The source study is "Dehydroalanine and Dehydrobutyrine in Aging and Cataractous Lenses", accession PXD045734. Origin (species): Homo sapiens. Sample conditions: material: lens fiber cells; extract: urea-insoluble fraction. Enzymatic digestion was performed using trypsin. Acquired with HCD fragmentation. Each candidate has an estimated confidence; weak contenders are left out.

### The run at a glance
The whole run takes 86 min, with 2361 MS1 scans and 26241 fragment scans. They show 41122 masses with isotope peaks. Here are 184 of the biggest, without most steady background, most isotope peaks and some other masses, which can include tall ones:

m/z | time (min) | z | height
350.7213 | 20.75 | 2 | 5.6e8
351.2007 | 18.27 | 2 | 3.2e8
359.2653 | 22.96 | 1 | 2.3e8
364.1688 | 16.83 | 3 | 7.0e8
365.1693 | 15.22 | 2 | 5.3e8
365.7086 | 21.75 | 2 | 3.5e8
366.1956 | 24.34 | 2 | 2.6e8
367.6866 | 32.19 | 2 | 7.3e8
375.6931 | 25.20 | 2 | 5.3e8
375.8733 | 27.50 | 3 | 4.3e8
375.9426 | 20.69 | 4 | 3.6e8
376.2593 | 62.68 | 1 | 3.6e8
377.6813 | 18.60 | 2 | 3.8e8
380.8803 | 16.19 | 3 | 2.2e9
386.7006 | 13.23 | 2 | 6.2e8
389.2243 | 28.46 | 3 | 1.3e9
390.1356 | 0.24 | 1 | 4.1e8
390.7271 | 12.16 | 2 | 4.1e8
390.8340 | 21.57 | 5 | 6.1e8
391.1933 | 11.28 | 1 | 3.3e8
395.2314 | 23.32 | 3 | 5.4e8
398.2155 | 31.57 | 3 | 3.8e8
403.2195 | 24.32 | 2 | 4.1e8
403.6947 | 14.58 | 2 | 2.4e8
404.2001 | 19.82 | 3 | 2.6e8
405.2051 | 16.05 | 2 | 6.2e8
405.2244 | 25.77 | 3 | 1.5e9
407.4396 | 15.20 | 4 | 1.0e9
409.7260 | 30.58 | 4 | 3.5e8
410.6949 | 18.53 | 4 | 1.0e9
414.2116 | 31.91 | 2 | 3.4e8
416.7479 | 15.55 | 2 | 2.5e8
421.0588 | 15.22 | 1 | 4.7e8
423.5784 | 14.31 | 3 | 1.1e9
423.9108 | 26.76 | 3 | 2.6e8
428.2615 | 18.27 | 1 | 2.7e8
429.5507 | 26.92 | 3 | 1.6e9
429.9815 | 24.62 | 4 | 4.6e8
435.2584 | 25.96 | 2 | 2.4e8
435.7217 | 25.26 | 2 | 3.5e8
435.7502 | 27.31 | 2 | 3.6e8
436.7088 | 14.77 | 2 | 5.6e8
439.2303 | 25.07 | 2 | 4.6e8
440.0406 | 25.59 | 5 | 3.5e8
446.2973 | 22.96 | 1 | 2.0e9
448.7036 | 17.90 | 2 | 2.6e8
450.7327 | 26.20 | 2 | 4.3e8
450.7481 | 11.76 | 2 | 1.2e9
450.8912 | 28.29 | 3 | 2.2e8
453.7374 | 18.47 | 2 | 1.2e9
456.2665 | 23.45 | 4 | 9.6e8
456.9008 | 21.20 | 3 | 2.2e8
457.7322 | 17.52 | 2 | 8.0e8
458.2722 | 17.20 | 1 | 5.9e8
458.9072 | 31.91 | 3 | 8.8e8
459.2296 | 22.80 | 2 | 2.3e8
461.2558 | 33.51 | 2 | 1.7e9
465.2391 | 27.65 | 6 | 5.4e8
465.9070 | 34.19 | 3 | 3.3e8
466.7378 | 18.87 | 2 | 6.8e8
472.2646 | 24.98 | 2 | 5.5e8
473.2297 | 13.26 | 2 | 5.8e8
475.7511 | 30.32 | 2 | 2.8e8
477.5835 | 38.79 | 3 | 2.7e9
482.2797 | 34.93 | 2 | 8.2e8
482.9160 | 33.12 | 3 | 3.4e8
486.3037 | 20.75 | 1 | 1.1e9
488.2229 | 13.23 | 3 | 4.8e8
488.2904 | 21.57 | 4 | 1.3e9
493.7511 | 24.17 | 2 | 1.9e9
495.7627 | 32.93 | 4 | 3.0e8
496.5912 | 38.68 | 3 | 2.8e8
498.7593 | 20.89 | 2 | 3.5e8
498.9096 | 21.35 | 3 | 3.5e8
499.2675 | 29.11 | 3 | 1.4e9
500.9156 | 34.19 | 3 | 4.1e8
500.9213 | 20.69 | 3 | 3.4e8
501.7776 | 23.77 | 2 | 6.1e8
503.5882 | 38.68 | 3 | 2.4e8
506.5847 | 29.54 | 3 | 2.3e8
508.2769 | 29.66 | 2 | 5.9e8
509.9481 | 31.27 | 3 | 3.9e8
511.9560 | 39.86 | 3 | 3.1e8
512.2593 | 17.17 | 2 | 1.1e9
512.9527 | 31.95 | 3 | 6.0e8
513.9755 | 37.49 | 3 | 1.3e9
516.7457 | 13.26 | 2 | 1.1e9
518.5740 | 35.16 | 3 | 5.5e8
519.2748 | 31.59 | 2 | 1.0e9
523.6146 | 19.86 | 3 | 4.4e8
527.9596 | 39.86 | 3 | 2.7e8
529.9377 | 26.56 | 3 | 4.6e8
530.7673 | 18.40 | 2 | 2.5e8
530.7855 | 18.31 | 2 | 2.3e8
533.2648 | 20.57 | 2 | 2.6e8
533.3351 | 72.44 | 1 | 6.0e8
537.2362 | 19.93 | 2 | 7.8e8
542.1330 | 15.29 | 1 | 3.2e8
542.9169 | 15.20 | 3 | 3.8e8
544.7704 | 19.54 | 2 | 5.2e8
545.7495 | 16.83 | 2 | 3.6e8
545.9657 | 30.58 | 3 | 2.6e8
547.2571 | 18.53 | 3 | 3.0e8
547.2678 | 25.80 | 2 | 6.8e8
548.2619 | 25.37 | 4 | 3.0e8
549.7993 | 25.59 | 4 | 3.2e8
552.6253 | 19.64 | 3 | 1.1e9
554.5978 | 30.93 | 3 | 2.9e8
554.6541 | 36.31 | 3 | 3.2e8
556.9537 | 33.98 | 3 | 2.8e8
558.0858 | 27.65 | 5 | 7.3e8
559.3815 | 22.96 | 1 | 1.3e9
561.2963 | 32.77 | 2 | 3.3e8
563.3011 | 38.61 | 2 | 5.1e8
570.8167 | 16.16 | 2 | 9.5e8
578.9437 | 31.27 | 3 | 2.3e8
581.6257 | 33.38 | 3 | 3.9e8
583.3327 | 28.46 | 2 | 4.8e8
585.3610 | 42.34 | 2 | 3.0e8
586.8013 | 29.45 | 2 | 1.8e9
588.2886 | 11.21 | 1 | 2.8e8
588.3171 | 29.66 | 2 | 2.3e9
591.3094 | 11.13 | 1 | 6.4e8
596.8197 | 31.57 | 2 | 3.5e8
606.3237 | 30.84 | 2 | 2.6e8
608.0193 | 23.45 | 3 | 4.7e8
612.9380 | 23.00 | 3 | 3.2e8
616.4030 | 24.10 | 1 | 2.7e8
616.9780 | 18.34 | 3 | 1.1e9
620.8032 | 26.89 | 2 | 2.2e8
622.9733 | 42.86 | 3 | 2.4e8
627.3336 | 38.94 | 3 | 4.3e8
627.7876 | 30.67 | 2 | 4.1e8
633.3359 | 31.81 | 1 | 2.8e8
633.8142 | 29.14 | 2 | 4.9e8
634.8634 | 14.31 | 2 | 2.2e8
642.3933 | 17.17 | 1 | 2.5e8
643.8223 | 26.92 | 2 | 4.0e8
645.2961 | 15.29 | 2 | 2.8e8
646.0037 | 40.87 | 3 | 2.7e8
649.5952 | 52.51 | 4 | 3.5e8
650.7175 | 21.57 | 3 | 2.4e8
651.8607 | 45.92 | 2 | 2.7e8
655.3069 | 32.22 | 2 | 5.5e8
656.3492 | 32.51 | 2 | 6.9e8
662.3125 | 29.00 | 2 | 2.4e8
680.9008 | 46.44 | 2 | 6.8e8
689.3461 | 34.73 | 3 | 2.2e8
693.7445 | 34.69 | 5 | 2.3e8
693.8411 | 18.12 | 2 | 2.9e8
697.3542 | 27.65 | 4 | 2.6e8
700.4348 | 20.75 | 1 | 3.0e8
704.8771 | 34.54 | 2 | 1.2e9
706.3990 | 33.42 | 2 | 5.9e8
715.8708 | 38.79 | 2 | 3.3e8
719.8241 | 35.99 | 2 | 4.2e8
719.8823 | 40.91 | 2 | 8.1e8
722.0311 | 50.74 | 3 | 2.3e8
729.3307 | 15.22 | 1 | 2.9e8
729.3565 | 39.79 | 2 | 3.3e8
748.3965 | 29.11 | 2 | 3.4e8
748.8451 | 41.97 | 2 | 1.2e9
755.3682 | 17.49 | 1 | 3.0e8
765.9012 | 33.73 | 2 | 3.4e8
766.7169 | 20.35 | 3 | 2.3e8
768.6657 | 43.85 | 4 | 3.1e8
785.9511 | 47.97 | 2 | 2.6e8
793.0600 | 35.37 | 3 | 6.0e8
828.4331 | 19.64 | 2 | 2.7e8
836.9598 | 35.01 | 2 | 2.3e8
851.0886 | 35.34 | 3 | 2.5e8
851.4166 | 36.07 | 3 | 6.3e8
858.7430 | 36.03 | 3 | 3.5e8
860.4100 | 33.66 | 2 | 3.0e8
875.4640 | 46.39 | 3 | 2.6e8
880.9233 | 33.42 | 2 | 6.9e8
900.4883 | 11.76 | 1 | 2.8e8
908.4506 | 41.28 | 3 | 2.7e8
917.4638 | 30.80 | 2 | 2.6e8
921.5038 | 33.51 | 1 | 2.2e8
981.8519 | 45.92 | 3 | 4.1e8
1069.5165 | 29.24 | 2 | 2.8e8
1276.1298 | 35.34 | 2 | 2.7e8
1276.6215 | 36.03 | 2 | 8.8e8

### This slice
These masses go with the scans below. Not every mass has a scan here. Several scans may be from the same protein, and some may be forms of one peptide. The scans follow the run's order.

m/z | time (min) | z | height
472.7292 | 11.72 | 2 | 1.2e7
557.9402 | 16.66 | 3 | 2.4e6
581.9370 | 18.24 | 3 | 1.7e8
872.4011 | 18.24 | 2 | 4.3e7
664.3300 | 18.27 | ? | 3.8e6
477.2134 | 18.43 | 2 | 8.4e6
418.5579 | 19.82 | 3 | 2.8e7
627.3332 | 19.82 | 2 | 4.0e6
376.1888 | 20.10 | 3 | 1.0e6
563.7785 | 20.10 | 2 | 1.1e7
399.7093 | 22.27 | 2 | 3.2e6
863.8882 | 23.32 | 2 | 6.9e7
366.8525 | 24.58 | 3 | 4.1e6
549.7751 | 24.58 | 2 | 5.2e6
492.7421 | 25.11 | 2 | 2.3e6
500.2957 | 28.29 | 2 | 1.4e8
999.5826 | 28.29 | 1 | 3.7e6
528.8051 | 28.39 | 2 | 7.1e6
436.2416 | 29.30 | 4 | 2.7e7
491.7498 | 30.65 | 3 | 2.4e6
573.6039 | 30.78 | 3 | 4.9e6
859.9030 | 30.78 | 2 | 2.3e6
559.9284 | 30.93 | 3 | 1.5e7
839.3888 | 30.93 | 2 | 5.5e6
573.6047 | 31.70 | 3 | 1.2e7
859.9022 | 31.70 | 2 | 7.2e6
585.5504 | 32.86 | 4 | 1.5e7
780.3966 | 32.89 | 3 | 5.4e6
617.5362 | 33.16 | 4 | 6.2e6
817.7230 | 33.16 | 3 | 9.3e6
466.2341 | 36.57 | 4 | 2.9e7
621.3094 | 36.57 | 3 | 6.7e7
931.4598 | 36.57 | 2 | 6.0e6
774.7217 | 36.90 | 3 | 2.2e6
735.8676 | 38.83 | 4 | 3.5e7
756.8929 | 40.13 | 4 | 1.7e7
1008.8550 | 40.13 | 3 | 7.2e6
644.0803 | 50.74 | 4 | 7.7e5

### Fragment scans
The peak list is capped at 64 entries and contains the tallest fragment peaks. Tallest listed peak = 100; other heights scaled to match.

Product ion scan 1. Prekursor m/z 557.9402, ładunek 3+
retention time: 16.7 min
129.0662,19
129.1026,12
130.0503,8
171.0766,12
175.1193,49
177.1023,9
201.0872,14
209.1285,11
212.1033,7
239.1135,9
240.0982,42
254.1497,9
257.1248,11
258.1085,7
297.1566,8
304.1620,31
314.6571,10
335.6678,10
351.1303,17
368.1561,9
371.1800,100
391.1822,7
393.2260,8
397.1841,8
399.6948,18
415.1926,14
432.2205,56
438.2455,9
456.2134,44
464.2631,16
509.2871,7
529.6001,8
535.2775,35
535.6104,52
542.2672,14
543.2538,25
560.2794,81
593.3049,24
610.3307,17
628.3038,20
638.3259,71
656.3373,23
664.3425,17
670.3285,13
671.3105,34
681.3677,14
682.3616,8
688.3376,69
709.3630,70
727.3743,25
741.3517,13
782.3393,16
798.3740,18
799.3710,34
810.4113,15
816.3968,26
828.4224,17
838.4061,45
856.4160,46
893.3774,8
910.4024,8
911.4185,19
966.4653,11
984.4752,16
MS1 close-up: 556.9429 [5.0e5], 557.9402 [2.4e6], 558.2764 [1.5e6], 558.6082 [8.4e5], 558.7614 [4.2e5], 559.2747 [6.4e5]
Ions assigned:
175.1193	y1
304.1620	y2
432.2205	y3
560.2794	y4
688.3376	y5
816.3968	y6
656.3373	b5
727.3743	b6
856.4160	b7
984.4752	b8
415.1926	y3-NH3
542.2672	y4-H2O
543.2538	y4-NH3
670.3285	y5-H2O
671.3105	y5-NH3
335.6678	y5-H2O^2+
799.3710	y6-NH3
399.6948	y6-H2O^2+
438.2455	b3-H2O
509.2871	b4-H2O
638.3259	b5-H2O
709.3630	b6-H2O
838.4061	b7-H2O
966.4653	b8-H2O
828.4224	a7
201.0872	internal AE
240.0982	internal EQ-H2O
257.1248	internal QQ
258.1085	internal EQ
Sequences that fit:
#1 (cam)-EIRAEAEQQQQER	40%
#2 E(cam)IRAEAEQQQQER	15%

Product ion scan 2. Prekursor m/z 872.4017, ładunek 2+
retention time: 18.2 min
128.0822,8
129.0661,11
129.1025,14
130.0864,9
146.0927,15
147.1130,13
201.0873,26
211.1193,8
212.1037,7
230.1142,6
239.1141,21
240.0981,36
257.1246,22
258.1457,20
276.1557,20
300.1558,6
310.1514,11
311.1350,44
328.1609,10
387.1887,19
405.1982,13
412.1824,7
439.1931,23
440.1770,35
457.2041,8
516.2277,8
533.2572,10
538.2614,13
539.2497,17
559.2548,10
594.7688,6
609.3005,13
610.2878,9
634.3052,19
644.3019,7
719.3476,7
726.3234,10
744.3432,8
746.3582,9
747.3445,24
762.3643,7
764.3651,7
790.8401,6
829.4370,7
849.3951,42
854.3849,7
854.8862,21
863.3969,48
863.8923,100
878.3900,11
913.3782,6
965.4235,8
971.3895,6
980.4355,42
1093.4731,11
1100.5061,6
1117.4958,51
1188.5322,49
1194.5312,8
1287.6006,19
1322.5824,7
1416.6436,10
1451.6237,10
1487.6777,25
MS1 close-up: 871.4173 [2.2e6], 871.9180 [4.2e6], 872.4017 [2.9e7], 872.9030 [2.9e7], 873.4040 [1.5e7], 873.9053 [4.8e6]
Ions assigned:
147.1130	y1
276.1557	y2
405.1982	y3
533.2572	y4
634.3052	y5
762.3643	y6
849.3951	y7
980.4355	y8
1117.4958	y9
559.2548	y9^2+
1188.5322	y10
594.7688	y10^2+
1287.6006	y11
644.3019	y11^2+
1416.6436	y12
1487.6777	y13
744.3432	y13^2+
257.1246	b2
328.1609	b3
457.2041	b4
764.3651	b7
129.1025	y1-H2O
130.0864	y1-NH3
258.1457	y2-H2O
387.1887	y3-H2O
516.2277	y4-NH3
239.1141	b2-H2O
240.0981	b2-NH3
310.1514	b3-H2O
311.1350	b3-NH3
439.1931	b4-H2O
440.1770	b4-NH3
538.2614	b5-H2O
539.2497	b5-NH3
609.3005	b6-H2O
610.2878	b6-NH3
746.3582	b7-H2O
747.3445	b7-NH3
878.3900	b8-NH3
965.4235	b9-NH3
1093.4731	b10-NH3
1194.5312	b11-NH3
1322.5824	b12-NH3
1451.6237	b13-NH3
790.8401	b14-NH3^2+
863.3969	parent-H2O^2+
863.8923	parent-NH3^2+
201.0873	internal AE
212.1037	internal QT-H2O
230.1142	internal QT
300.1558	internal AEV
Sequences that fit:
#1 QQAEVAHMSQTQEEK	99%

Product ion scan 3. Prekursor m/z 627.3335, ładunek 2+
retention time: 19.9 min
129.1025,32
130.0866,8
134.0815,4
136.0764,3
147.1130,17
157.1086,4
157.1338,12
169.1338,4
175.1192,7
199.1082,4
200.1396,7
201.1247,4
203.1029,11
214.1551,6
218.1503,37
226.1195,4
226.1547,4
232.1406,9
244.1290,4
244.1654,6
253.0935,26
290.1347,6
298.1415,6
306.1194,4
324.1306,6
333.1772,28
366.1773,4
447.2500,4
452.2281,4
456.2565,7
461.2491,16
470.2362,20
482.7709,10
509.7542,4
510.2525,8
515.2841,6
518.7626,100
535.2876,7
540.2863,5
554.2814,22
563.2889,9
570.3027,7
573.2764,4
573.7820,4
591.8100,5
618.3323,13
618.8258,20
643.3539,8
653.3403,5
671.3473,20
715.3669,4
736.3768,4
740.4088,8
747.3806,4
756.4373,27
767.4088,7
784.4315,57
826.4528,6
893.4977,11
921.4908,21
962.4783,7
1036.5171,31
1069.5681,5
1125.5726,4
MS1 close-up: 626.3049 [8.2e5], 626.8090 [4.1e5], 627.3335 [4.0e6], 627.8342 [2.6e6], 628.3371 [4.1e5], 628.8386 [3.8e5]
Ions assigned:
147.1130	y1
218.1503	y2
333.1772	y3
470.2362	y4
456.2565	b4
570.3027	b5
671.3473	b6
784.4315	b7
921.4908	b8
461.2491	b8^2+
1036.5171	b9
518.7626	b9^2+
554.2814	b10^2+
129.1025	y1-H2O
130.0866	y1-NH3
200.1396	y2-H2O
201.1247	y2-NH3
452.2281	y4-H2O
653.3403	b6-H2O
767.4088	b7-NH3
509.7542	b9-H2O^2+
510.2525	b9-NH3^2+
643.3539	a6
756.4373	a7
893.4977	a8
618.3323	parent-H2O^2+
618.8258	parent-NH3^2+
253.0935	internal HD
324.1306	internal HDA
366.1773	internal LHD
Sequences that fit:
#1 RGLENTLHDAK	99%

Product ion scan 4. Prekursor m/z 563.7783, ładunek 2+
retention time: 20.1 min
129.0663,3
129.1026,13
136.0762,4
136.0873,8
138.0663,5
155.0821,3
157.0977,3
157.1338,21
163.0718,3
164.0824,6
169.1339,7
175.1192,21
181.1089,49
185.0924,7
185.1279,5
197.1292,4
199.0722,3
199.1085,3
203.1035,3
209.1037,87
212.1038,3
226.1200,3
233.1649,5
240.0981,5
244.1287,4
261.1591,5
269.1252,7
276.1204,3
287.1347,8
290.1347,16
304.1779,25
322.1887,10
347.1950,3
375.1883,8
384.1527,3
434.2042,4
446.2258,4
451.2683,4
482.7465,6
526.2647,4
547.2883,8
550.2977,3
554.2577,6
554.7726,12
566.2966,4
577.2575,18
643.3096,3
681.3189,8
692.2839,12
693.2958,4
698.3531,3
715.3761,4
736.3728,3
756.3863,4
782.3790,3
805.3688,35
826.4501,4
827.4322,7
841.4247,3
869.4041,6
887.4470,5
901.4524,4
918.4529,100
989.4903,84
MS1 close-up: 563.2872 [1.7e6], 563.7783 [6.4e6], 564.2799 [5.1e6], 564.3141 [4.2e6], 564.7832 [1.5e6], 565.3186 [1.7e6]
Ions assigned:
163.0718	y2
577.2575	y5
692.2839	y6
805.3688	y7
918.4529	y8
989.4903	y9
209.1037	b2
322.1887	b3
550.2977	b5
482.7465	b8^2+
526.2647	b9^2+
304.1779	b3-H2O
181.1089	a2
554.7726	parent-H2O^2+
157.1338	internal AL-CO
185.1279	internal AL
Sequences that fit:
#1 HALLDREESG	99%

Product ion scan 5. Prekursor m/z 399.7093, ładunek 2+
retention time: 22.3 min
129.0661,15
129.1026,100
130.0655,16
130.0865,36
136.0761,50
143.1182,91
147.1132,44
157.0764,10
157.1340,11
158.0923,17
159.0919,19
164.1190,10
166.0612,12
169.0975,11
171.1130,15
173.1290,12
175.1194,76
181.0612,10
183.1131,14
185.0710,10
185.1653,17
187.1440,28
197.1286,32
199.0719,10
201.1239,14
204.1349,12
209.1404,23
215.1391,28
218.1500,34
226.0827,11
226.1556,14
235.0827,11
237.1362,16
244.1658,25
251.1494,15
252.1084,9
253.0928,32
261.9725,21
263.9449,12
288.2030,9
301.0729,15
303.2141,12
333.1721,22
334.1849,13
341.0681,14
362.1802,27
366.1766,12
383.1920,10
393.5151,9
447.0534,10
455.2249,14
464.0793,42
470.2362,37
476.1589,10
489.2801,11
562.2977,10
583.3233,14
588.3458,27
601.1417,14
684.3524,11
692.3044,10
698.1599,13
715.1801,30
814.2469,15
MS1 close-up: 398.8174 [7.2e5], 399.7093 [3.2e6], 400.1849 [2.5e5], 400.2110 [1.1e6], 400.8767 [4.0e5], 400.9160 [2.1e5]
Relative to scan 3, the neutral mass is about 455.25 Da lighter. The peaks in common include scan 3's y1, y2 and y4.
Ions assigned:
147.1132	y1
218.1500	y2
470.2362	y4
583.3233	y5
129.1026	y1-H2O
130.0865	y1-NH3
201.1239	y2-NH3
199.0719	b2-NH3
Sequences that fit:
#1 NTLHDAK	98%

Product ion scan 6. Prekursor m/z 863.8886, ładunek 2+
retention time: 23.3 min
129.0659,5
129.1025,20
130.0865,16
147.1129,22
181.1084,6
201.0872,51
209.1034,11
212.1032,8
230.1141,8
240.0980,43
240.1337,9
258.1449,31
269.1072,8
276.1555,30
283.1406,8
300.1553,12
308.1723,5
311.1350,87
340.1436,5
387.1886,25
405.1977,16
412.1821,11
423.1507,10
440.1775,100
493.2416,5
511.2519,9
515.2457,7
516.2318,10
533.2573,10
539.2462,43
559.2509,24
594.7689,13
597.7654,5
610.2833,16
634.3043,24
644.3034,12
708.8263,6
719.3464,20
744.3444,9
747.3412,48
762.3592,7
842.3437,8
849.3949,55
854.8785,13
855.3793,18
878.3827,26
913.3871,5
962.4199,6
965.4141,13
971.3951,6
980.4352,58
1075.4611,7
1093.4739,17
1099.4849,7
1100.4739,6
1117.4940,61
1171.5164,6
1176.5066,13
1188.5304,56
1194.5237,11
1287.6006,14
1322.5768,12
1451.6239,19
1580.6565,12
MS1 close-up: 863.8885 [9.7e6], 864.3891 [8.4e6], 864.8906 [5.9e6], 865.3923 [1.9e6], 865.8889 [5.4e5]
Compared with scan 2, the neutral mass is about 17.03 Da lighter. The peaks in common include that scan's y8, y9, y9^2+, y10, y10^2+, y11, y11^2+ and y13^2+. Shifted by that mass: scan 2's b2 to 240.0980, b3 to 311.1350, b4 to 440.1775, b7 to 747.3412.
Ions assigned:
147.1129	y1
276.1555	y2
405.1977	y3
533.2573	y4
634.3043	y5
762.3592	y6
849.3949	y7
980.4352	y8
1117.4940	y9
559.2509	y9^2+
1188.5304	y10
594.7689	y10^2+
1287.6006	y11
644.3034	y11^2+
708.8263	y12^2+
744.3444	y13^2+
240.0980	b2
311.1350	b3
440.1775	b4
539.2462	b5
610.2833	b6
747.3412	b7
878.3827	b8
965.4141	b9
1093.4739	b10
1194.5237	b11
597.7654	b11^2+
1322.5768	b12
1451.6239	b13
1580.6565	b14
129.1025	y1-H2O
130.0865	y1-NH3
258.1449	y2-H2O
387.1886	y3-H2O
515.2457	y4-H2O
516.2318	y4-NH3
962.4199	y8-H2O
1099.4849	y9-H2O
1100.4739	y9-NH3
423.1507	b4-NH3
1075.4611	b10-H2O
1176.5066	b11-H2O
212.1032	a2
283.1406	a3
412.1821	a4
511.2519	a5
719.3464	a7
854.8785	parent-H2O^2+
855.3793	parent-NH3^2+
181.1084	internal AH-CO
201.0872	internal AE
209.1034	internal AH
230.1141	internal QT
269.1072	internal HM
300.1553	internal AEV
308.1723	internal VAH
340.1436	internal AHM
Sequences that fit:
#1 (pyro)-QQAEVAHMSQTQEEK	99%

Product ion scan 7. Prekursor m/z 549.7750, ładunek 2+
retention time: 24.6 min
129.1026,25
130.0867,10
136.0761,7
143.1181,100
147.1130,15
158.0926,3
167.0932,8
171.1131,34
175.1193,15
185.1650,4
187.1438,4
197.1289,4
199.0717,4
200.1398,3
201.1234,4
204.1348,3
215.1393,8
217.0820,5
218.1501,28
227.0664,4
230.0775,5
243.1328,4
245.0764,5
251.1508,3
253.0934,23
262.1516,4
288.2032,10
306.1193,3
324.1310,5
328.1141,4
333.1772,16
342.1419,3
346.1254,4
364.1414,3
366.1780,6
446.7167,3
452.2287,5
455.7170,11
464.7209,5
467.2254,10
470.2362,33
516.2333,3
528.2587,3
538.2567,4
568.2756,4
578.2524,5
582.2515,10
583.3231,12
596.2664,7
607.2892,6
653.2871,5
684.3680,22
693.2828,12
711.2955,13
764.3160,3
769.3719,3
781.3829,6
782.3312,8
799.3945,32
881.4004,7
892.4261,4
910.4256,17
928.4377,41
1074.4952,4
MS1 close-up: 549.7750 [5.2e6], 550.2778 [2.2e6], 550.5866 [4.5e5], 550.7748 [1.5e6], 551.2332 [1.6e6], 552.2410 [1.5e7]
Relative to scan 3, the neutral mass is about 155.12 Da lighter. Recurring here: that scan's y1, y2, y3 and y4. Moved by the same mass: that scan's b6 to 516.2333 (b5 here), b9 to 881.4004 (b8 here).
Ions assigned:
147.1130	y1
218.1501	y2
333.1772	y3
470.2362	y4
583.3231	y5
684.3680	y6
799.3945	y7
928.4377	y8
464.7209	y8^2+
171.1131	b2
516.2333	b5
881.4004	b8
129.1026	y1-H2O
130.0867	y1-NH3
200.1398	y2-H2O
201.1234	y2-NH3
452.2287	y4-H2O
781.3829	y7-H2O
910.4256	y8-H2O
455.7170	y8-H2O^2+
143.1181	a2
187.1438	internal TL-CO
197.1289	internal TL-H2O
199.0717	internal N(deam)T-H2O
215.1393	internal TL
217.0820	internal N(deam)T
227.0664	internal EN(deam)-H2O
243.1328	internal LE
245.0764	internal EN(deam)
251.1508	internal LH
253.0934	internal HD
324.1310	internal HDA
328.1141	internal EN(deam)T-H2O
346.1254	internal EN(deam)T
366.1780	internal LHD
467.2254	internal N(deam)TLH
Sequences that fit:
#1 GLEN(deam)TLHDAK	99%

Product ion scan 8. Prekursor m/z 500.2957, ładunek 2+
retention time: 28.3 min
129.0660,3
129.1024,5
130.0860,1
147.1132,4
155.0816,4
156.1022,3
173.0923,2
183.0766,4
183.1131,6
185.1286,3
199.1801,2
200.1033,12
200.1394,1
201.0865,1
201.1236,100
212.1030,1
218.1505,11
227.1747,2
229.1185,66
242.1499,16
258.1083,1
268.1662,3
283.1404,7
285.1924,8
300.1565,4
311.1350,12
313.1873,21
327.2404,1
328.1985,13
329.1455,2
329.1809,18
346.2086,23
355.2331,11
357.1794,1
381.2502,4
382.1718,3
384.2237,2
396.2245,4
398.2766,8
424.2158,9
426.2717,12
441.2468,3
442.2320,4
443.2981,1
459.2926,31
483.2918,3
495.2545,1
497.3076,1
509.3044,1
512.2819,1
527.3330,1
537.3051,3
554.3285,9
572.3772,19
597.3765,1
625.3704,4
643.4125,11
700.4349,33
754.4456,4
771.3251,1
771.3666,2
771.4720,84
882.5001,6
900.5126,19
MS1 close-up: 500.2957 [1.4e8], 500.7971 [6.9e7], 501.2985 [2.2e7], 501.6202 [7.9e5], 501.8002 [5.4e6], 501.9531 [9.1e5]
Ions assigned:
147.1132	y1
218.1505	y2
346.2086	y3
459.2926	y4
572.3772	y5
643.4125	y6
700.4349	y7
771.4720	y8
900.5126	y9
229.1185	b2
300.1565	b3
357.1794	b4
129.1024	y1-H2O
130.0860	y1-NH3
200.1394	y2-H2O
328.1985	y3-H2O
329.1809	y3-NH3
754.4456	y8-NH3
882.5001	y9-H2O
201.1236	a2
129.0660	internal AG
173.0923	internal EA-CO
183.0766	internal EA-H2O
185.1286	internal AL
199.1801	internal LL-CO
200.1033	internal QA
201.0865	internal EA
227.1747	internal LL
242.1499	internal LQ
258.1083	internal EAG
313.1873	internal LQA
329.1455	internal EAGA
355.2331	internal LLQ
426.2717	internal ALLQ
Sequences that fit:
#1 VEAGALLQAK	99%

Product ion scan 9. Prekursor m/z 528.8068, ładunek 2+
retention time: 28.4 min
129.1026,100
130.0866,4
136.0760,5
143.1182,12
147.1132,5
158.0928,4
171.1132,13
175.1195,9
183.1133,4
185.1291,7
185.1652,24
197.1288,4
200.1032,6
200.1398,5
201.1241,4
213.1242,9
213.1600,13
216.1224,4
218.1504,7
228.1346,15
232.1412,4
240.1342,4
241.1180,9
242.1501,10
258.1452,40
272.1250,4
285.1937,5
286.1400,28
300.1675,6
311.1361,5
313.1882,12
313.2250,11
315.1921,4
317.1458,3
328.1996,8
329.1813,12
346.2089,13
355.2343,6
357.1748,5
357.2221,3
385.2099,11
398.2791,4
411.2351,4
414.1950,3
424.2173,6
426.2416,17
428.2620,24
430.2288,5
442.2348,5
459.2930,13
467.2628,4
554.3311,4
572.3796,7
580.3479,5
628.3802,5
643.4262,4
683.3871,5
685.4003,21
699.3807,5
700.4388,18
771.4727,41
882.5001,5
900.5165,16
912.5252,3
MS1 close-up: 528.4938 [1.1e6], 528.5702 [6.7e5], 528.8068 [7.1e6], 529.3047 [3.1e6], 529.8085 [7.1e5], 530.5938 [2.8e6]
Relative to scan 8, the neutral mass is about 57.02 Da heavier. The peaks in common include that scan's y1, y2, y3, y4, y5, y7, y8 and y9. Shifted by that mass: that scan's b2 to 286.1400, b3 to 357.1748, b4 to 414.1950.
Ions assigned:
147.1132	y1
218.1504	y2
346.2089	y3
459.2930	y4
572.3796	y5
700.4388	y7
771.4727	y8
900.5165	y9
286.1400	b2
357.1748	b3
414.1950	b4
130.0866	y1-NH3
200.1398	y2-H2O
201.1241	y2-NH3
328.1996	y3-H2O
882.5001	y9-H2O
129.1026	a1
258.1452	a2
329.1813	a3
185.1291	internal AL
200.1032	internal QA
242.1501	internal LQ
313.1882	internal LQA
355.2343	internal LLQ
Sequences that fit:
#1 (cam)-VEAGALLQAK	85%

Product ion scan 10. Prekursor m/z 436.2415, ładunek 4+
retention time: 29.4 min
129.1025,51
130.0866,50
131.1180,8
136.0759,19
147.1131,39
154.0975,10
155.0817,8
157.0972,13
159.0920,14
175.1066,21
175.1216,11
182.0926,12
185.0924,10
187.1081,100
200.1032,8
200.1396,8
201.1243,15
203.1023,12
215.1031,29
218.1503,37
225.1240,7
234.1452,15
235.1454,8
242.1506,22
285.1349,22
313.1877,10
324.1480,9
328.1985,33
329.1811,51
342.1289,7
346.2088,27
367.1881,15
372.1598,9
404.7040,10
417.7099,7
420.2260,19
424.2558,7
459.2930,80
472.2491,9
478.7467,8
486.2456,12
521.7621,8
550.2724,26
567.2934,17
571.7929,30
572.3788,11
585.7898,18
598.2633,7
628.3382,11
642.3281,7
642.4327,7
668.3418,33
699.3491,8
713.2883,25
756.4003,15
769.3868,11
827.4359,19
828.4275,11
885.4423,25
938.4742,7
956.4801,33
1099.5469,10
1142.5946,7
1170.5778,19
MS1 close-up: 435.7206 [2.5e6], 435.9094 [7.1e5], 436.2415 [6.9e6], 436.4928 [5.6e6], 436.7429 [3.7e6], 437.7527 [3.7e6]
Compared with scan 9, the neutral mass is about 685.34 Da heavier. Recurring here: scan 9's y1, y2, y3, y4 and y5. Shifted by that mass: that scan's b4 to 1099.5469 (b10 here).
Ions assigned:
147.1131	y1
218.1503	y2
346.2088	y3
459.2930	y4
572.3788	y5
215.1031	b2
486.2456	b8^2+
521.7621	b9^2+
1099.5469	b10
550.2724	b10^2+
367.1881	b10^3+
1170.5778	b11
585.7898	b11^2+
642.3281	b12^2+
129.1025	y1-H2O
130.0866	y1-NH3
200.1396	y2-H2O
201.1243	y2-NH3
328.1985	y3-H2O
329.1811	y3-NH3
285.1349	b5-H2O^2+
187.1081	a2
200.1032	internal QA
242.1506	internal LQ
313.1877	internal LQA
Sequences that fit:
#1 DVEKN(deam)RVEAGALLQAK	90%

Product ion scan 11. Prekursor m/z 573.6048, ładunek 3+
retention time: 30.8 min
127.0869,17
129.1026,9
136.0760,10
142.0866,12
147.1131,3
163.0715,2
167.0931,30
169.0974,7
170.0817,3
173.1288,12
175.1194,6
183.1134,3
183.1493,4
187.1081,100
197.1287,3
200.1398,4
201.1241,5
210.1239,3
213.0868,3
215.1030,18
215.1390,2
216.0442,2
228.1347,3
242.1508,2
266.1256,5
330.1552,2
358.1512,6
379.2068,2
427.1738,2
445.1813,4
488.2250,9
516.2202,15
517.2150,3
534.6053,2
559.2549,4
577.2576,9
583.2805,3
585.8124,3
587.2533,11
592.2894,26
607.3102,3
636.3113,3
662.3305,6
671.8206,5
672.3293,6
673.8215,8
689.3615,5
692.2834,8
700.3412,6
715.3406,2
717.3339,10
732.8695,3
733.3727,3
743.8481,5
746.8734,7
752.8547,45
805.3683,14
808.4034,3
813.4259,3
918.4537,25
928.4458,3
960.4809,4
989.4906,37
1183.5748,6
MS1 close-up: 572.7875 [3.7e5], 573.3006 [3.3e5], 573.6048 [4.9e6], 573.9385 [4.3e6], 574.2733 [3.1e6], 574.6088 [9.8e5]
Compared with scan 4, the neutral mass is about 592.25 Da heavier. Recurring here: that scan's y2, y5, y6, y7, y8 and y9.
Ions assigned:
163.0715	y2
577.2576	y5
692.2834	y6
805.3683	y7
918.4537	y8
989.4906	y9
1183.5748	y10
592.2894	y10^2+
673.8215	y11^2+
717.3339	y12^2+
752.8547	y13^2+
215.1030	b2
583.2805	y10-H2O^2+
743.8481	y13-H2O^2+
187.1081	a2
266.1256	internal H(cam)A
330.1552	internal YH(cam)-CO
358.1512	internal YH(cam)
379.2068	internal H(cam)AL
427.1738	internal SYH(cam)-H2O
445.1813	internal SYH(cam)
516.2202	internal ASYH(cam)
136.0760	imm. Y
Sequences that fit:
#1 DVASYH(cam)ALLDREESG	90%

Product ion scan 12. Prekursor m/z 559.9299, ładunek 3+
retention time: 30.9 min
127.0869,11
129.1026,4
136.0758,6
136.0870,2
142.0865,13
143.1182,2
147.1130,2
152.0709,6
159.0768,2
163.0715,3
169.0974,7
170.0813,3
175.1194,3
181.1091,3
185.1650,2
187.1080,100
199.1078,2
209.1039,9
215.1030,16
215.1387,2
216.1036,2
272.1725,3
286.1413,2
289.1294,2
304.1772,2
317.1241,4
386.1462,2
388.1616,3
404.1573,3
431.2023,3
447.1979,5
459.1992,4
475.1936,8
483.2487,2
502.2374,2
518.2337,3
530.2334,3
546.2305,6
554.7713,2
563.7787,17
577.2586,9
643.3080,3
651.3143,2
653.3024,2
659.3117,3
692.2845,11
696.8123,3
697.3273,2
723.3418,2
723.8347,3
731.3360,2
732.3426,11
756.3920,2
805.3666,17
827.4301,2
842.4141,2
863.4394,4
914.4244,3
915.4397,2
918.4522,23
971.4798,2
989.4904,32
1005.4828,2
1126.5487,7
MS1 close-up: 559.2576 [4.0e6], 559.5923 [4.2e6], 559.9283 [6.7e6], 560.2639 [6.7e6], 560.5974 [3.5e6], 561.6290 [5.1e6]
Ions assigned: none made
Sequences that fit: unknown

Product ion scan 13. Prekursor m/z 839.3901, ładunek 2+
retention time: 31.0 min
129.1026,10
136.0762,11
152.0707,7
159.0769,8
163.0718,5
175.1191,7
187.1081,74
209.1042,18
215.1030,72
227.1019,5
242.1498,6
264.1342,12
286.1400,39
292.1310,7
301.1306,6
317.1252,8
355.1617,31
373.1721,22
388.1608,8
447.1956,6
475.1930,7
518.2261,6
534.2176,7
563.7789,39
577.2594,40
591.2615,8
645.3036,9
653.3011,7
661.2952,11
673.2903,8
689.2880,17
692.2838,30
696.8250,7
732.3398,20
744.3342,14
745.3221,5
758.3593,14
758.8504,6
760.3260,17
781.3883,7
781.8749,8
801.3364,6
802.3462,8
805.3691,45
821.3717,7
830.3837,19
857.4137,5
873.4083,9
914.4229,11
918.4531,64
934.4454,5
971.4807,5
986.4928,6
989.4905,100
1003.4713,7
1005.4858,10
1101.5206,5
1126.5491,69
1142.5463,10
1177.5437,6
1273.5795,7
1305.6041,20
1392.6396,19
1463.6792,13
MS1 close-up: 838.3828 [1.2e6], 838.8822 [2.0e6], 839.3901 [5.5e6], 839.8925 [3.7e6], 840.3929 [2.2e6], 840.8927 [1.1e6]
Ions assigned: none made
Sequences that fit: none found

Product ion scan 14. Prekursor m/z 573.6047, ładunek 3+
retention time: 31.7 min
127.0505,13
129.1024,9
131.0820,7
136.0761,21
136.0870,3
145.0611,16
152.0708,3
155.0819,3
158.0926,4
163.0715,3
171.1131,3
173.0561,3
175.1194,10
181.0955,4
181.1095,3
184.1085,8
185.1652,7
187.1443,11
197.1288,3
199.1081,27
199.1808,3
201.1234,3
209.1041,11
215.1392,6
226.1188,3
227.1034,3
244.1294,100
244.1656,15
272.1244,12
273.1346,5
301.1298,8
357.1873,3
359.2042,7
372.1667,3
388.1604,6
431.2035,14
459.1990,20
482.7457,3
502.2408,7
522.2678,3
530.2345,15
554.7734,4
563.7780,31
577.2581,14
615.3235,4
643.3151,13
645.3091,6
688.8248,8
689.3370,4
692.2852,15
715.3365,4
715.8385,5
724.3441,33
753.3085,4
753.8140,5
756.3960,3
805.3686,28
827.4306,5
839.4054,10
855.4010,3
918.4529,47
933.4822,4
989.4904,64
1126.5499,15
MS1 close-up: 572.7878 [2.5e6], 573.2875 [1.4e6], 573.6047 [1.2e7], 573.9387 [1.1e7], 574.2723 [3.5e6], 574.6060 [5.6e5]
The same precursor as scan 11. A modification may sit on another residue here, which would move the fragments between the two sites. Recurring here: that scan's y2, y5, y6, y7, y8 and y9.
Ions assigned:
163.0715	y2
577.2581	y5
692.2852	y6
805.3686	y7
918.4529	y8
989.4904	y9
1126.5499	y10
563.7780	y10^2+
645.3091	y11^2+
688.8248	y12^2+
724.3441	y13^2+
173.0561	b1
272.1244	b2
554.7734	y10-H2O^2+
715.3365	y13-H2O^2+
715.8385	y13-NH3^2+
145.0611	a1
244.1294	a2
171.1131	internal VA
181.1095	internal HA-CO
209.1041	internal HA
273.1346	internal YH-CO
301.1298	internal YH
372.1667	internal YHA
388.1604	internal SYH
459.1990	internal ASYH
136.0761	imm. Y
Sequences that fit:
#1 (cam)-DVASYHALLDREESG	85%

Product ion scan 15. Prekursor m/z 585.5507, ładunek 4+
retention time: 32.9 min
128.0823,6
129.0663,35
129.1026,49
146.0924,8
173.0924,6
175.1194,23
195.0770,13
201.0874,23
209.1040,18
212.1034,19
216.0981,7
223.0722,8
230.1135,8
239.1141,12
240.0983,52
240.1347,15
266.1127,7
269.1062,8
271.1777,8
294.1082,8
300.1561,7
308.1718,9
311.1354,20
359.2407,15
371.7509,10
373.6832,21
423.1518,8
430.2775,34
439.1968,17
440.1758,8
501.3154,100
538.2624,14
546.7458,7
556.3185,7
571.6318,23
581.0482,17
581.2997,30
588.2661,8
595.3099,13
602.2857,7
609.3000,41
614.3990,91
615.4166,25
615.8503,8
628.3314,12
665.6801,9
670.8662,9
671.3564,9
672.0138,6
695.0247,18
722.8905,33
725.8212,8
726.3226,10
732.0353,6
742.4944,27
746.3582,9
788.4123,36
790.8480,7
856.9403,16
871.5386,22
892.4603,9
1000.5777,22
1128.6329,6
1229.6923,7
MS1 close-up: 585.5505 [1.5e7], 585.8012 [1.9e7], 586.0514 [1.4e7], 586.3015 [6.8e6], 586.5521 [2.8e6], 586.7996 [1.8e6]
Relative to scan 2, the neutral mass is about 595.38 Da heavier. Shifted by that mass: that scan's y1 to 742.4944 (y7 here), y2 to 871.5386 (y8 here), y3 to 1000.5777 (y9 here), y4 to 1128.6329 (y10 here), y5 to 1229.6923 (y11 here).
Ions assigned:
175.1194	y1
359.2407	y3
430.2775	y4
501.3154	y5
614.3990	y6
742.4944	y7
371.7509	y7^2+
871.5386	y8
1000.5777	y9
1128.6329	y10
1229.6923	y11
722.8905	y13^2+
788.4123	y14^2+
856.9403	y15^2+
571.6318	y15^3+
892.4603	y16^2+
595.3099	y16^3+
628.3314	y17^3+
695.0247	y19^3+
271.1777	y2-NH3
670.8662	y12-NH3^2+
239.1141	b2-H2O
240.0983	b2-NH3
311.1354	b3-NH3
439.1968	b4-H2O
440.1758	b4-NH3
538.2624	b5-H2O
609.3000	b6-H2O
746.3582	b7-H2O
373.6832	b7-H2O^2+
546.7458	b10-H2O^2+
725.8212	b13-H2O^2+
726.3226	b13-NH3^2+
581.0482	parent-H2O^4+
581.2997	parent-NH3^4+
173.0924	internal AE-CO
201.0874	internal AE
209.1040	internal AH
212.1034	internal QT-H2O
216.0981	internal SQ
230.1135	internal QT
269.1062	internal HM
300.1561	internal AEV
308.1718	internal VAH
Sequences that fit:
#1 QQAEVAHMSQTQEEKLAAALR	99%

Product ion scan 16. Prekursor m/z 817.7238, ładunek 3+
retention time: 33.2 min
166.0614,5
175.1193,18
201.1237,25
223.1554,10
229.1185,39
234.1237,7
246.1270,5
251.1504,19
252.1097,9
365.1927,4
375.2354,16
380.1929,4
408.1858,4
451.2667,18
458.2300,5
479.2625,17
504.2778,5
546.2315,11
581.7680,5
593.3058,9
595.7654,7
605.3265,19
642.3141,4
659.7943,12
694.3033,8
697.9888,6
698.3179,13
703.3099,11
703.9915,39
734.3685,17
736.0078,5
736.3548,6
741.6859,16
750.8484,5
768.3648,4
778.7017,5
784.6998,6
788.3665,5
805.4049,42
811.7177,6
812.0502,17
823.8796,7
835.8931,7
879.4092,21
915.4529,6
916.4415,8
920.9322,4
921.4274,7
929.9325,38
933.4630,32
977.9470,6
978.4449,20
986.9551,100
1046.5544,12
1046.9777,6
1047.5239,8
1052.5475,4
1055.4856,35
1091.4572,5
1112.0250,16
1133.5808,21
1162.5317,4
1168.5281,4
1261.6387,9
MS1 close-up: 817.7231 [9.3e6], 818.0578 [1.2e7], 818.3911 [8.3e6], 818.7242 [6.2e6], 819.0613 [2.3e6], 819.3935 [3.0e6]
Ions assigned: none made
Sequences that fit: unassigned

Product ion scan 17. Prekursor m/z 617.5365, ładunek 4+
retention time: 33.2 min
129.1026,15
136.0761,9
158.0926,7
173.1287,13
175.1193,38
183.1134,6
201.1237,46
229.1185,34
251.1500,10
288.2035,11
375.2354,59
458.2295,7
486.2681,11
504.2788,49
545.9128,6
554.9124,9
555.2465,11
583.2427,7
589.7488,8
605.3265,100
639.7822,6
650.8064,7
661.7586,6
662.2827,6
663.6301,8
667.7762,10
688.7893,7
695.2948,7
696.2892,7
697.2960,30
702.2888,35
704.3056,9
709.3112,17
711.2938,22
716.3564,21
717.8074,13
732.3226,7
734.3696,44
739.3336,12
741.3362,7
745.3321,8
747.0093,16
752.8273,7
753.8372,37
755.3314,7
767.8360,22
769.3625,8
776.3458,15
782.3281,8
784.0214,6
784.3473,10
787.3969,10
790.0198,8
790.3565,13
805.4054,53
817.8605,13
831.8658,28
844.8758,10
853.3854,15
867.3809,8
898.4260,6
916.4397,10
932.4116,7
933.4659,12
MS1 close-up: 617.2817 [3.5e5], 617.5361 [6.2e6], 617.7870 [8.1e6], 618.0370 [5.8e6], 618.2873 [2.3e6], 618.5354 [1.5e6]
Ions assigned: none made
Sequences that fit: not identified

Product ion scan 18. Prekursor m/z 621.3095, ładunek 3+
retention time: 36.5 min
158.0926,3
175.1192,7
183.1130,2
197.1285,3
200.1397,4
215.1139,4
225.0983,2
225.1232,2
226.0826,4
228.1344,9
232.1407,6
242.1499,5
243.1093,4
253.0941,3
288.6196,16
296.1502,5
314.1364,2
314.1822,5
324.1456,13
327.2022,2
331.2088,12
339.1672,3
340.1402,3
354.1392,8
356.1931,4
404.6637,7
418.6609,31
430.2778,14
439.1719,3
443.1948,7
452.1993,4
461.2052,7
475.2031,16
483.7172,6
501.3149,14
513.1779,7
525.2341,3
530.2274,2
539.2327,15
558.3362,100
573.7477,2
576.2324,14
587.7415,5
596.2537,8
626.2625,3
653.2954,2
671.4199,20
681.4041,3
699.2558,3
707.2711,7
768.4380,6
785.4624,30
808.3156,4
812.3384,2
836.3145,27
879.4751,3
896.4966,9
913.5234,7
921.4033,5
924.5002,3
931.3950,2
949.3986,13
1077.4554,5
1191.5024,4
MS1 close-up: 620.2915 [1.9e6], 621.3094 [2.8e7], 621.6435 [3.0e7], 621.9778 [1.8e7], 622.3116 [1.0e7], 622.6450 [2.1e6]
Ions assigned:
175.1192	y1
232.1407	y2
331.2088	y3
430.2778	y4
501.3149	y5
558.3362	y6
671.4199	y7
785.4624	y8
913.5234	y9
324.1456	b2
461.2052	b3
576.2324	b4
288.6196	b4^2+
707.2711	b5
354.1392	b5^2+
836.3145	b6
418.6609	b6^2+
949.3986	b7
475.2031	b7^2+
1077.4554	b8
539.2327	b8^2+
1191.5024	b9
596.2537	b9^2+
158.0926	y1-NH3
215.1139	y2-NH3
314.1822	y3-NH3
768.4380	y8-NH3
896.4966	y9-NH3
443.1948	b3-H2O
931.3950	b7-H2O
530.2274	b8-H2O^2+
587.7415	b9-NH3^2+
296.1502	a2
808.3156	a6
921.4033	a7
200.1397	internal NL-CO
225.0983	internal HD-CO
228.1344	internal NL
242.1499	internal LQ
243.1093	internal QN
253.0941	internal HD
327.2022	internal GAVV
356.1931	internal LQN
439.1719	internal WHD
513.1779	internal HDME
Sequences that fit:
#1 HWHDMELQNLGAVVGR	99%

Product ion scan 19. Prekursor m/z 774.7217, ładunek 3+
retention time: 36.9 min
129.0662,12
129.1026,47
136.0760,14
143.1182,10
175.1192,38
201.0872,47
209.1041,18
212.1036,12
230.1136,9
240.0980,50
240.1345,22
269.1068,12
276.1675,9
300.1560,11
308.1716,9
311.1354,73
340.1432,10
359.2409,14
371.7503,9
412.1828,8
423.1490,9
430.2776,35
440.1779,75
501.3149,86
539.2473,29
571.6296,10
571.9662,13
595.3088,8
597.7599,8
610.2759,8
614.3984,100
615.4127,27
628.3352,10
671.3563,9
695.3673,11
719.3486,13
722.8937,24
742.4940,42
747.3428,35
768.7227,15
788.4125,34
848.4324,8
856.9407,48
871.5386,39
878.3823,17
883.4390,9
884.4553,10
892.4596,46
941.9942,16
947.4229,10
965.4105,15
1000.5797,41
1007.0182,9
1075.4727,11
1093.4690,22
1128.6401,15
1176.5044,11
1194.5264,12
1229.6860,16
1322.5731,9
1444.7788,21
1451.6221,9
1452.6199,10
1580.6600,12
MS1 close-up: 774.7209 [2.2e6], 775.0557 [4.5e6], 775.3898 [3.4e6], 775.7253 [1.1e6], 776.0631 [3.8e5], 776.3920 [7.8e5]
Compared with scan 15, this peptide measures about 17.03 Da lighter. Shared peaks include scan 15's y8, y9, y10, y11, y13^2+, y14^2+, y15^2+ and y16^2+.
Ions assigned:
175.1192	y1
359.2409	y3
430.2776	y4
501.3149	y5
614.3984	y6
742.4940	y7
371.7503	y7^2+
871.5386	y8
1000.5797	y9
1128.6401	y10
1229.6860	y11
1444.7788	y13
722.8937	y13^2+
788.4125	y14^2+
856.9407	y15^2+
892.4596	y16^2+
941.9942	y17^2+
240.0980	b2
311.1354	b3
440.1779	b4
539.2473	b5
747.3428	b7
878.3823	b8
965.4105	b9
1093.4690	b10
1194.5264	b11
597.7599	b11^2+
1322.5731	b12
1451.6221	b13
1580.6600	b14
848.4324	y15-NH3^2+
423.1490	b4-NH3
1075.4727	b10-H2O
1176.5044	b11-H2O
212.1036	a2
412.1828	a4
719.3486	a7
768.7227	parent-H2O^3+
201.0872	internal AE
209.1041	internal AH
230.1136	internal QT
269.1068	internal HM
300.1560	internal AEV
308.1716	internal VAH
340.1432	internal AHM
1452.6199	b13 iso1
Sequences that fit:
#1 (pyro)-QQAEVAHMSQTQEEKLAAALR	99%

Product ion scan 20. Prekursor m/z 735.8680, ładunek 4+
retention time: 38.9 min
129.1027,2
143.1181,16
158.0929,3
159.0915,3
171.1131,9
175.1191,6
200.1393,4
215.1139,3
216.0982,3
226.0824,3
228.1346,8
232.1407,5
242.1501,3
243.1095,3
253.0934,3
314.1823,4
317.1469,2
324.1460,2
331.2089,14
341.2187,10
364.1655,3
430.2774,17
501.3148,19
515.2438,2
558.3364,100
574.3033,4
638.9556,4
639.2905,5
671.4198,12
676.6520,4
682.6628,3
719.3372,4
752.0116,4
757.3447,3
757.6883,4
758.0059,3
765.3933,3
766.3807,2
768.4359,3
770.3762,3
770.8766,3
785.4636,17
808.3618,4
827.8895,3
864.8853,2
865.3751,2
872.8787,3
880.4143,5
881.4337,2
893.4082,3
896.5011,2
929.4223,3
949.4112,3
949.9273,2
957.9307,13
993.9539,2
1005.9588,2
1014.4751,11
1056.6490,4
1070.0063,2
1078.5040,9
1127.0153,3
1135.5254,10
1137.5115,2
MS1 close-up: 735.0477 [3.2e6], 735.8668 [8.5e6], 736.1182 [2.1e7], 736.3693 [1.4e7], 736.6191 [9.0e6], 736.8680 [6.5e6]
Relative to scan 18, this peptide measures about 1078.54 Da heavier. Shared peaks include scan 18's y1, y2, y3, y4, y5, y6, y7 and y8. Moved by the same mass, divided by the ion's charge: scan 18's b4^2+ to 827.8895 (b14^2+ here), b5^2+ to 893.4082 (b15^2+ here), b6^2+ to 957.9307 (b16^2+ here), b7^2+ to 1014.4751 (b17^2+ here), b8^2+ to 1078.5040 (b18^2+ here).
Ions assigned:
175.1191	y1
232.1407	y2
331.2089	y3
430.2774	y4
501.3148	y5
558.3364	y6
671.4198	y7
785.4636	y8
171.1131	b2
515.2438	b5
765.3933	b7
880.4143	b8
770.3762	b13^2+
827.8895	b14^2+
893.4082	b15^2+
957.9307	b16^2+
638.9556	b16^3+
1014.4751	b17^2+
676.6520	b17^3+
1078.5040	b18^2+
719.3372	b18^3+
1135.5254	b19^2+
757.3447	b19^3+
158.0929	y1-NH3
215.1139	y2-NH3
314.1823	y3-NH3
768.4359	y8-NH3
896.5011	y9-NH3
949.4112	b16-NH3^2+
1005.9588	b17-NH3^2+
1127.0153	b19-NH3^2+
143.1181	a2
200.1393	internal AK
216.0982	internal NT
228.1346	internal NL
242.1501	internal LQ
243.1095	internal QN
253.0934	internal HD
324.1460	internal HW
341.2187	internal LGAV
159.0915	imm. W
639.2905	b16^3+ iso1
770.8766	b13^2+ iso1
Sequences that fit:
#1 GLENTLHDAKHWHDMELQNLGAVVGR	99%

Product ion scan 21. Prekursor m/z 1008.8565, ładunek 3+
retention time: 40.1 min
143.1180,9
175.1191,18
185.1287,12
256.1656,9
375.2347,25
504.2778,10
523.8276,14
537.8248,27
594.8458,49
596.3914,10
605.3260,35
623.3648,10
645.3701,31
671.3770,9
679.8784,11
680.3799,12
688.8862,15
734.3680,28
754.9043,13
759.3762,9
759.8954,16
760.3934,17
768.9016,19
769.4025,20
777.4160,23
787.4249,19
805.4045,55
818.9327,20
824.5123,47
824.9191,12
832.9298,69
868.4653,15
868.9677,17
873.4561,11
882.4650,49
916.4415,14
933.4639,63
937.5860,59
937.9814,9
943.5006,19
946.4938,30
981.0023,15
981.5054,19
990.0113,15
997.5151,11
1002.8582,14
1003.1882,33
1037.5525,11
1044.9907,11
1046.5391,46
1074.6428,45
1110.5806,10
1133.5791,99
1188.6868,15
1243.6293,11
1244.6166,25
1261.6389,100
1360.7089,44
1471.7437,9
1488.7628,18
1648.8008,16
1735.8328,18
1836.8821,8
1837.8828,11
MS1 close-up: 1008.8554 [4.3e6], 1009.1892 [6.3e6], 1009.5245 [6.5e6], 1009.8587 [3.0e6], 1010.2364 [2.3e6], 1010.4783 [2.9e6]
Ions assigned:
175.1191	y1
375.2347	y3
504.2778	y4
605.3260	y5
734.3680	y6
805.4045	y7
933.4639	y8
1046.5391	y9
1133.5791	y10
1261.6389	y11
1360.7089	y12
1488.7628	y13
1648.8008	y14
1735.8328	y15
1836.8821	y16
185.1287	b2
256.1656	b3
596.3914	b6
937.5860	b9
1074.6428	b10
537.8248	b10^2+
1188.6868	b11
594.8458	b11^2+
645.3701	b12^2+
688.8862	b13^2+
768.9016	b14^2+
832.9298	b15^2+
882.4650	b16^2+
946.4938	b17^2+
990.0113	b18^2+
1110.5806	b20^2+
916.4415	y8-NH3
1243.6293	y11-H2O
1244.6166	y11-NH3
1471.7437	y13-NH3
679.8784	b13-H2O^2+
680.3799	b13-NH3^2+
759.8954	b14-H2O^2+
760.3934	b14-NH3^2+
873.4561	b16-H2O^2+
937.9814	b17-NH3^2+
981.0023	b18-H2O^2+
981.5054	b18-NH3^2+
1037.5525	b19-H2O^2+
1002.8582	parent-H2O^3+
1003.1882	parent-NH3^3+
769.4025	b14^2+ iso1
1837.8828	y16 iso1
Sequences that fit:
#1 LAAALRVELHNTSC(cam)QVQSLQAETESLR	99%

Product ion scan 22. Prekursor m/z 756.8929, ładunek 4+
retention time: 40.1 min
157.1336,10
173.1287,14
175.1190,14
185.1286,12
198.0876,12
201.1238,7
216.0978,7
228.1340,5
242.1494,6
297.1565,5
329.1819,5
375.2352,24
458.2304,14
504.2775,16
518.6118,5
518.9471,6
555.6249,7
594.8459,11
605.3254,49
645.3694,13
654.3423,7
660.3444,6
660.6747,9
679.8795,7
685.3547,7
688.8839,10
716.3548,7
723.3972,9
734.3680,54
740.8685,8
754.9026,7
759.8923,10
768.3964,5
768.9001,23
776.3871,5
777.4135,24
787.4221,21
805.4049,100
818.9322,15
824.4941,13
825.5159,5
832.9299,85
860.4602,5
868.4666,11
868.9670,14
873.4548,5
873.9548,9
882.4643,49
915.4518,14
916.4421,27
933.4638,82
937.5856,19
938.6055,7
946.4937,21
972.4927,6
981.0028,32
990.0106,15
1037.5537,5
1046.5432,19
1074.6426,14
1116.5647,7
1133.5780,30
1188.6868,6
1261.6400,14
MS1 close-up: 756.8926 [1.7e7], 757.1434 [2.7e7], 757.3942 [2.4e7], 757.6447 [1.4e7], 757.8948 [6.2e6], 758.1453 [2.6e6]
The same neutral mass as scan 21, in a different charge state and at about the same time. Shared peaks include that scan's y4, y5, y6, y7, y8, y9, y10 and y11.
Ions assigned:
175.1190	y1
375.2352	y3
504.2775	y4
605.3254	y5
734.3680	y6
805.4049	y7
933.4638	y8
1046.5432	y9
1133.5780	y10
1261.6400	y11
185.1286	b2
824.4941	b8
937.5856	b9
1074.6426	b10
1188.6868	b11
594.8459	b11^2+
645.3694	b12^2+
688.8839	b13^2+
768.9001	b14^2+
832.9299	b15^2+
555.6249	b15^3+
882.4643	b16^2+
946.4937	b17^2+
990.0106	b18^2+
660.3444	b18^3+
716.3548	y6-H2O
915.4518	y8-H2O
916.4421	y8-NH3
458.2304	y8-H2O^2+
679.8795	b13-H2O^2+
759.8923	b14-H2O^2+
873.4548	b16-H2O^2+
873.9548	b16-NH3^2+
981.0028	b18-H2O^2+
1037.5537	b19-H2O^2+
157.1336	a2
173.1287	internal SL-CO
198.0876	internal NT-H2O
201.1238	internal SL
216.0978	internal NT
228.1340	internal QV
242.1494	internal LQ
329.1819	internal QSL
660.6747	b18^3+ iso1
Sequences that fit:
#1 LAAALRVELHNTSC(cam)QVQSLQAETESLR	99%

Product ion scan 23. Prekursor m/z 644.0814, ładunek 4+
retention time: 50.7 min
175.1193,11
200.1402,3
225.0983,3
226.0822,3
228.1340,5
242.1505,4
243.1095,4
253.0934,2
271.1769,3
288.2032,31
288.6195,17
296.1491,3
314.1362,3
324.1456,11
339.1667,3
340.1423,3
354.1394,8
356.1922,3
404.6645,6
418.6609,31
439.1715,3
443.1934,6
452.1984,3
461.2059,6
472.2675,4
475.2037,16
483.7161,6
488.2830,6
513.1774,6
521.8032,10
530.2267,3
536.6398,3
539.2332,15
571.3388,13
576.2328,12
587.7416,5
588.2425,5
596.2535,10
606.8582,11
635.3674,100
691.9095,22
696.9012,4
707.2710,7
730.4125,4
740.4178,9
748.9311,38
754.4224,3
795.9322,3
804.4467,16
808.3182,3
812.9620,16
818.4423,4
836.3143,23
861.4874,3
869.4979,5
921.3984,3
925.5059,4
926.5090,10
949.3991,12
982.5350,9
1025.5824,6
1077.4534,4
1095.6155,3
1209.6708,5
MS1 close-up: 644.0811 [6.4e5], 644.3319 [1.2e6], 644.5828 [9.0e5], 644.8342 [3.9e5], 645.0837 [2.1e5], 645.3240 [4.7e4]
Compared with scan 18, this peptide measures about 711.39 Da heavier. Shared peaks include scan 18's b6, b6^2+, b7, b7^2+, b8, b8^2+, b9^2+ and y1.
Ions assigned:
175.1193	y1
288.2032	y2
488.2830	y4
730.4125	y6
472.2675	y8^2+
521.8032	y9^2+
571.3388	y10^2+
606.8582	y11^2+
635.3674	y12^2+
691.9095	y13^2+
748.9311	y14^2+
812.9620	y15^2+
869.4979	y16^2+
324.1456	b2
461.2059	b3
576.2328	b4
288.6195	b4^2+
707.2710	b5
354.1394	b5^2+
836.3143	b6
418.6609	b6^2+
949.3991	b7
475.2037	b7^2+
1077.4534	b8
539.2332	b8^2+
596.2535	b9^2+
271.1769	y2-NH3
926.5090	y8-NH3
1025.5824	y9-NH3
740.4178	y14-NH3^2+
804.4467	y15-NH3^2+
443.1934	b3-H2O
530.2267	b8-H2O^2+
587.7416	b9-NH3^2+
296.1491	a2
808.3182	a6
921.3984	a7
200.1402	internal NL-CO
225.0983	internal HD-CO
228.1340	internal NL
242.1505	internal LQ
243.1095	internal QN
253.0934	internal HD
356.1922	internal LQN
439.1715	internal WHD
513.1774	internal HDME
588.2425	b9-NH3^2+ iso1
Sequences that fit:
#1 HWHDMELQNLGAVVGRLEAELR	99%

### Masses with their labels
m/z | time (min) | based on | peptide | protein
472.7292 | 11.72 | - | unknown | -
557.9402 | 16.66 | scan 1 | (cam)-EIRAEAEQQQQER (only a guess) | BFSP2, if the peptide is right
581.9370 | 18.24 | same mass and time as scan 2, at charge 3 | QQAEVAHMSQTQEEK | BFSP2
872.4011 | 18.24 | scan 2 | QQAEVAHMSQTQEEK | BFSP2
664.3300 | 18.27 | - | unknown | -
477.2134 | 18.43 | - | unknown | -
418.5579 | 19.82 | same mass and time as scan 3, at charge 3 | RGLENTLHDAK | BFSP2
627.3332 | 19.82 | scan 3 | RGLENTLHDAK | BFSP2
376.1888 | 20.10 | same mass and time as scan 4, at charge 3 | HALLDREESG | BFSP2
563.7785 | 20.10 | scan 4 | HALLDREESG | BFSP2
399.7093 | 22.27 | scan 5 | NTLHDAK | BFSP2
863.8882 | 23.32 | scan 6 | (pyro)-QQAEVAHMSQTQEEK | BFSP2
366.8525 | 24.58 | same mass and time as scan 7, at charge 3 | GLEN(deam)TLHDAK | BFSP2
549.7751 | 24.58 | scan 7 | GLEN(deam)TLHDAK | BFSP2
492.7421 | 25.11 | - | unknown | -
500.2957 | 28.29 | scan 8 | VEAGALLQAK | BFSP2
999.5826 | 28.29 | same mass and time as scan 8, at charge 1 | VEAGALLQAK | BFSP2
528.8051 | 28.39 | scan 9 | (cam)-VEAGALLQAK | BFSP2
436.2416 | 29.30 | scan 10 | DVEKN(deam)RVEAGALLQAK | BFSP2
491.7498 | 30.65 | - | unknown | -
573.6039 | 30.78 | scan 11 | DVASYH(cam)ALLDREESG | BFSP2
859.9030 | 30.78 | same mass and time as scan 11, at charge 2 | DVASYH(cam)ALLDREESG | BFSP2
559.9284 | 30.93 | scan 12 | unknown | -
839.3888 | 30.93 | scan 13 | unknown | -
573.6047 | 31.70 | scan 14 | (cam)-DVASYHALLDREESG | BFSP2
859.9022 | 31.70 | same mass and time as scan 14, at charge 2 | (cam)-DVASYHALLDREESG | BFSP2
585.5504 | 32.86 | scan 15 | QQAEVAHMSQTQEEKLAAALR | BFSP2
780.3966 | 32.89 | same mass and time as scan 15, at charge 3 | QQAEVAHMSQTQEEKLAAALR | BFSP2
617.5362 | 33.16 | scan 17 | unknown | -
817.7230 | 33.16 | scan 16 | unknown | -
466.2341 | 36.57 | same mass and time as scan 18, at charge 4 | HWHDMELQNLGAVVGR | BFSP2
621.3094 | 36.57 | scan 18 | HWHDMELQNLGAVVGR | BFSP2
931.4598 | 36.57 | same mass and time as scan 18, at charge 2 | HWHDMELQNLGAVVGR | BFSP2
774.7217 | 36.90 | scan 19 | (pyro)-QQAEVAHMSQTQEEKLAAALR | BFSP2
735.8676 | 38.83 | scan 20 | GLENTLHDAKHWHDMELQNLGAVVGR | BFSP2
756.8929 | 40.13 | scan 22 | LAAALRVELHNTSC(cam)QVQSLQAETESLR | BFSP2
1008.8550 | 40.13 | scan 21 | LAAALRVELHNTSC(cam)QVQSLQAETESLR | BFSP2
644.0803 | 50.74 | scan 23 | HWHDMELQNLGAVVGRLEAELR | BFSP2

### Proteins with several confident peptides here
- Scans 2, 3, 4, 5, 6, 7, 8, 9, 10, 11, 14, 15, 18, 19, 20, 21, 22 and 23: 13 peptides of Phakinin (BFSP2, Q13515). These scans cover residues 282-339, 343-375 and 401-415 of its 415 residues. Scan 1 may belong here too.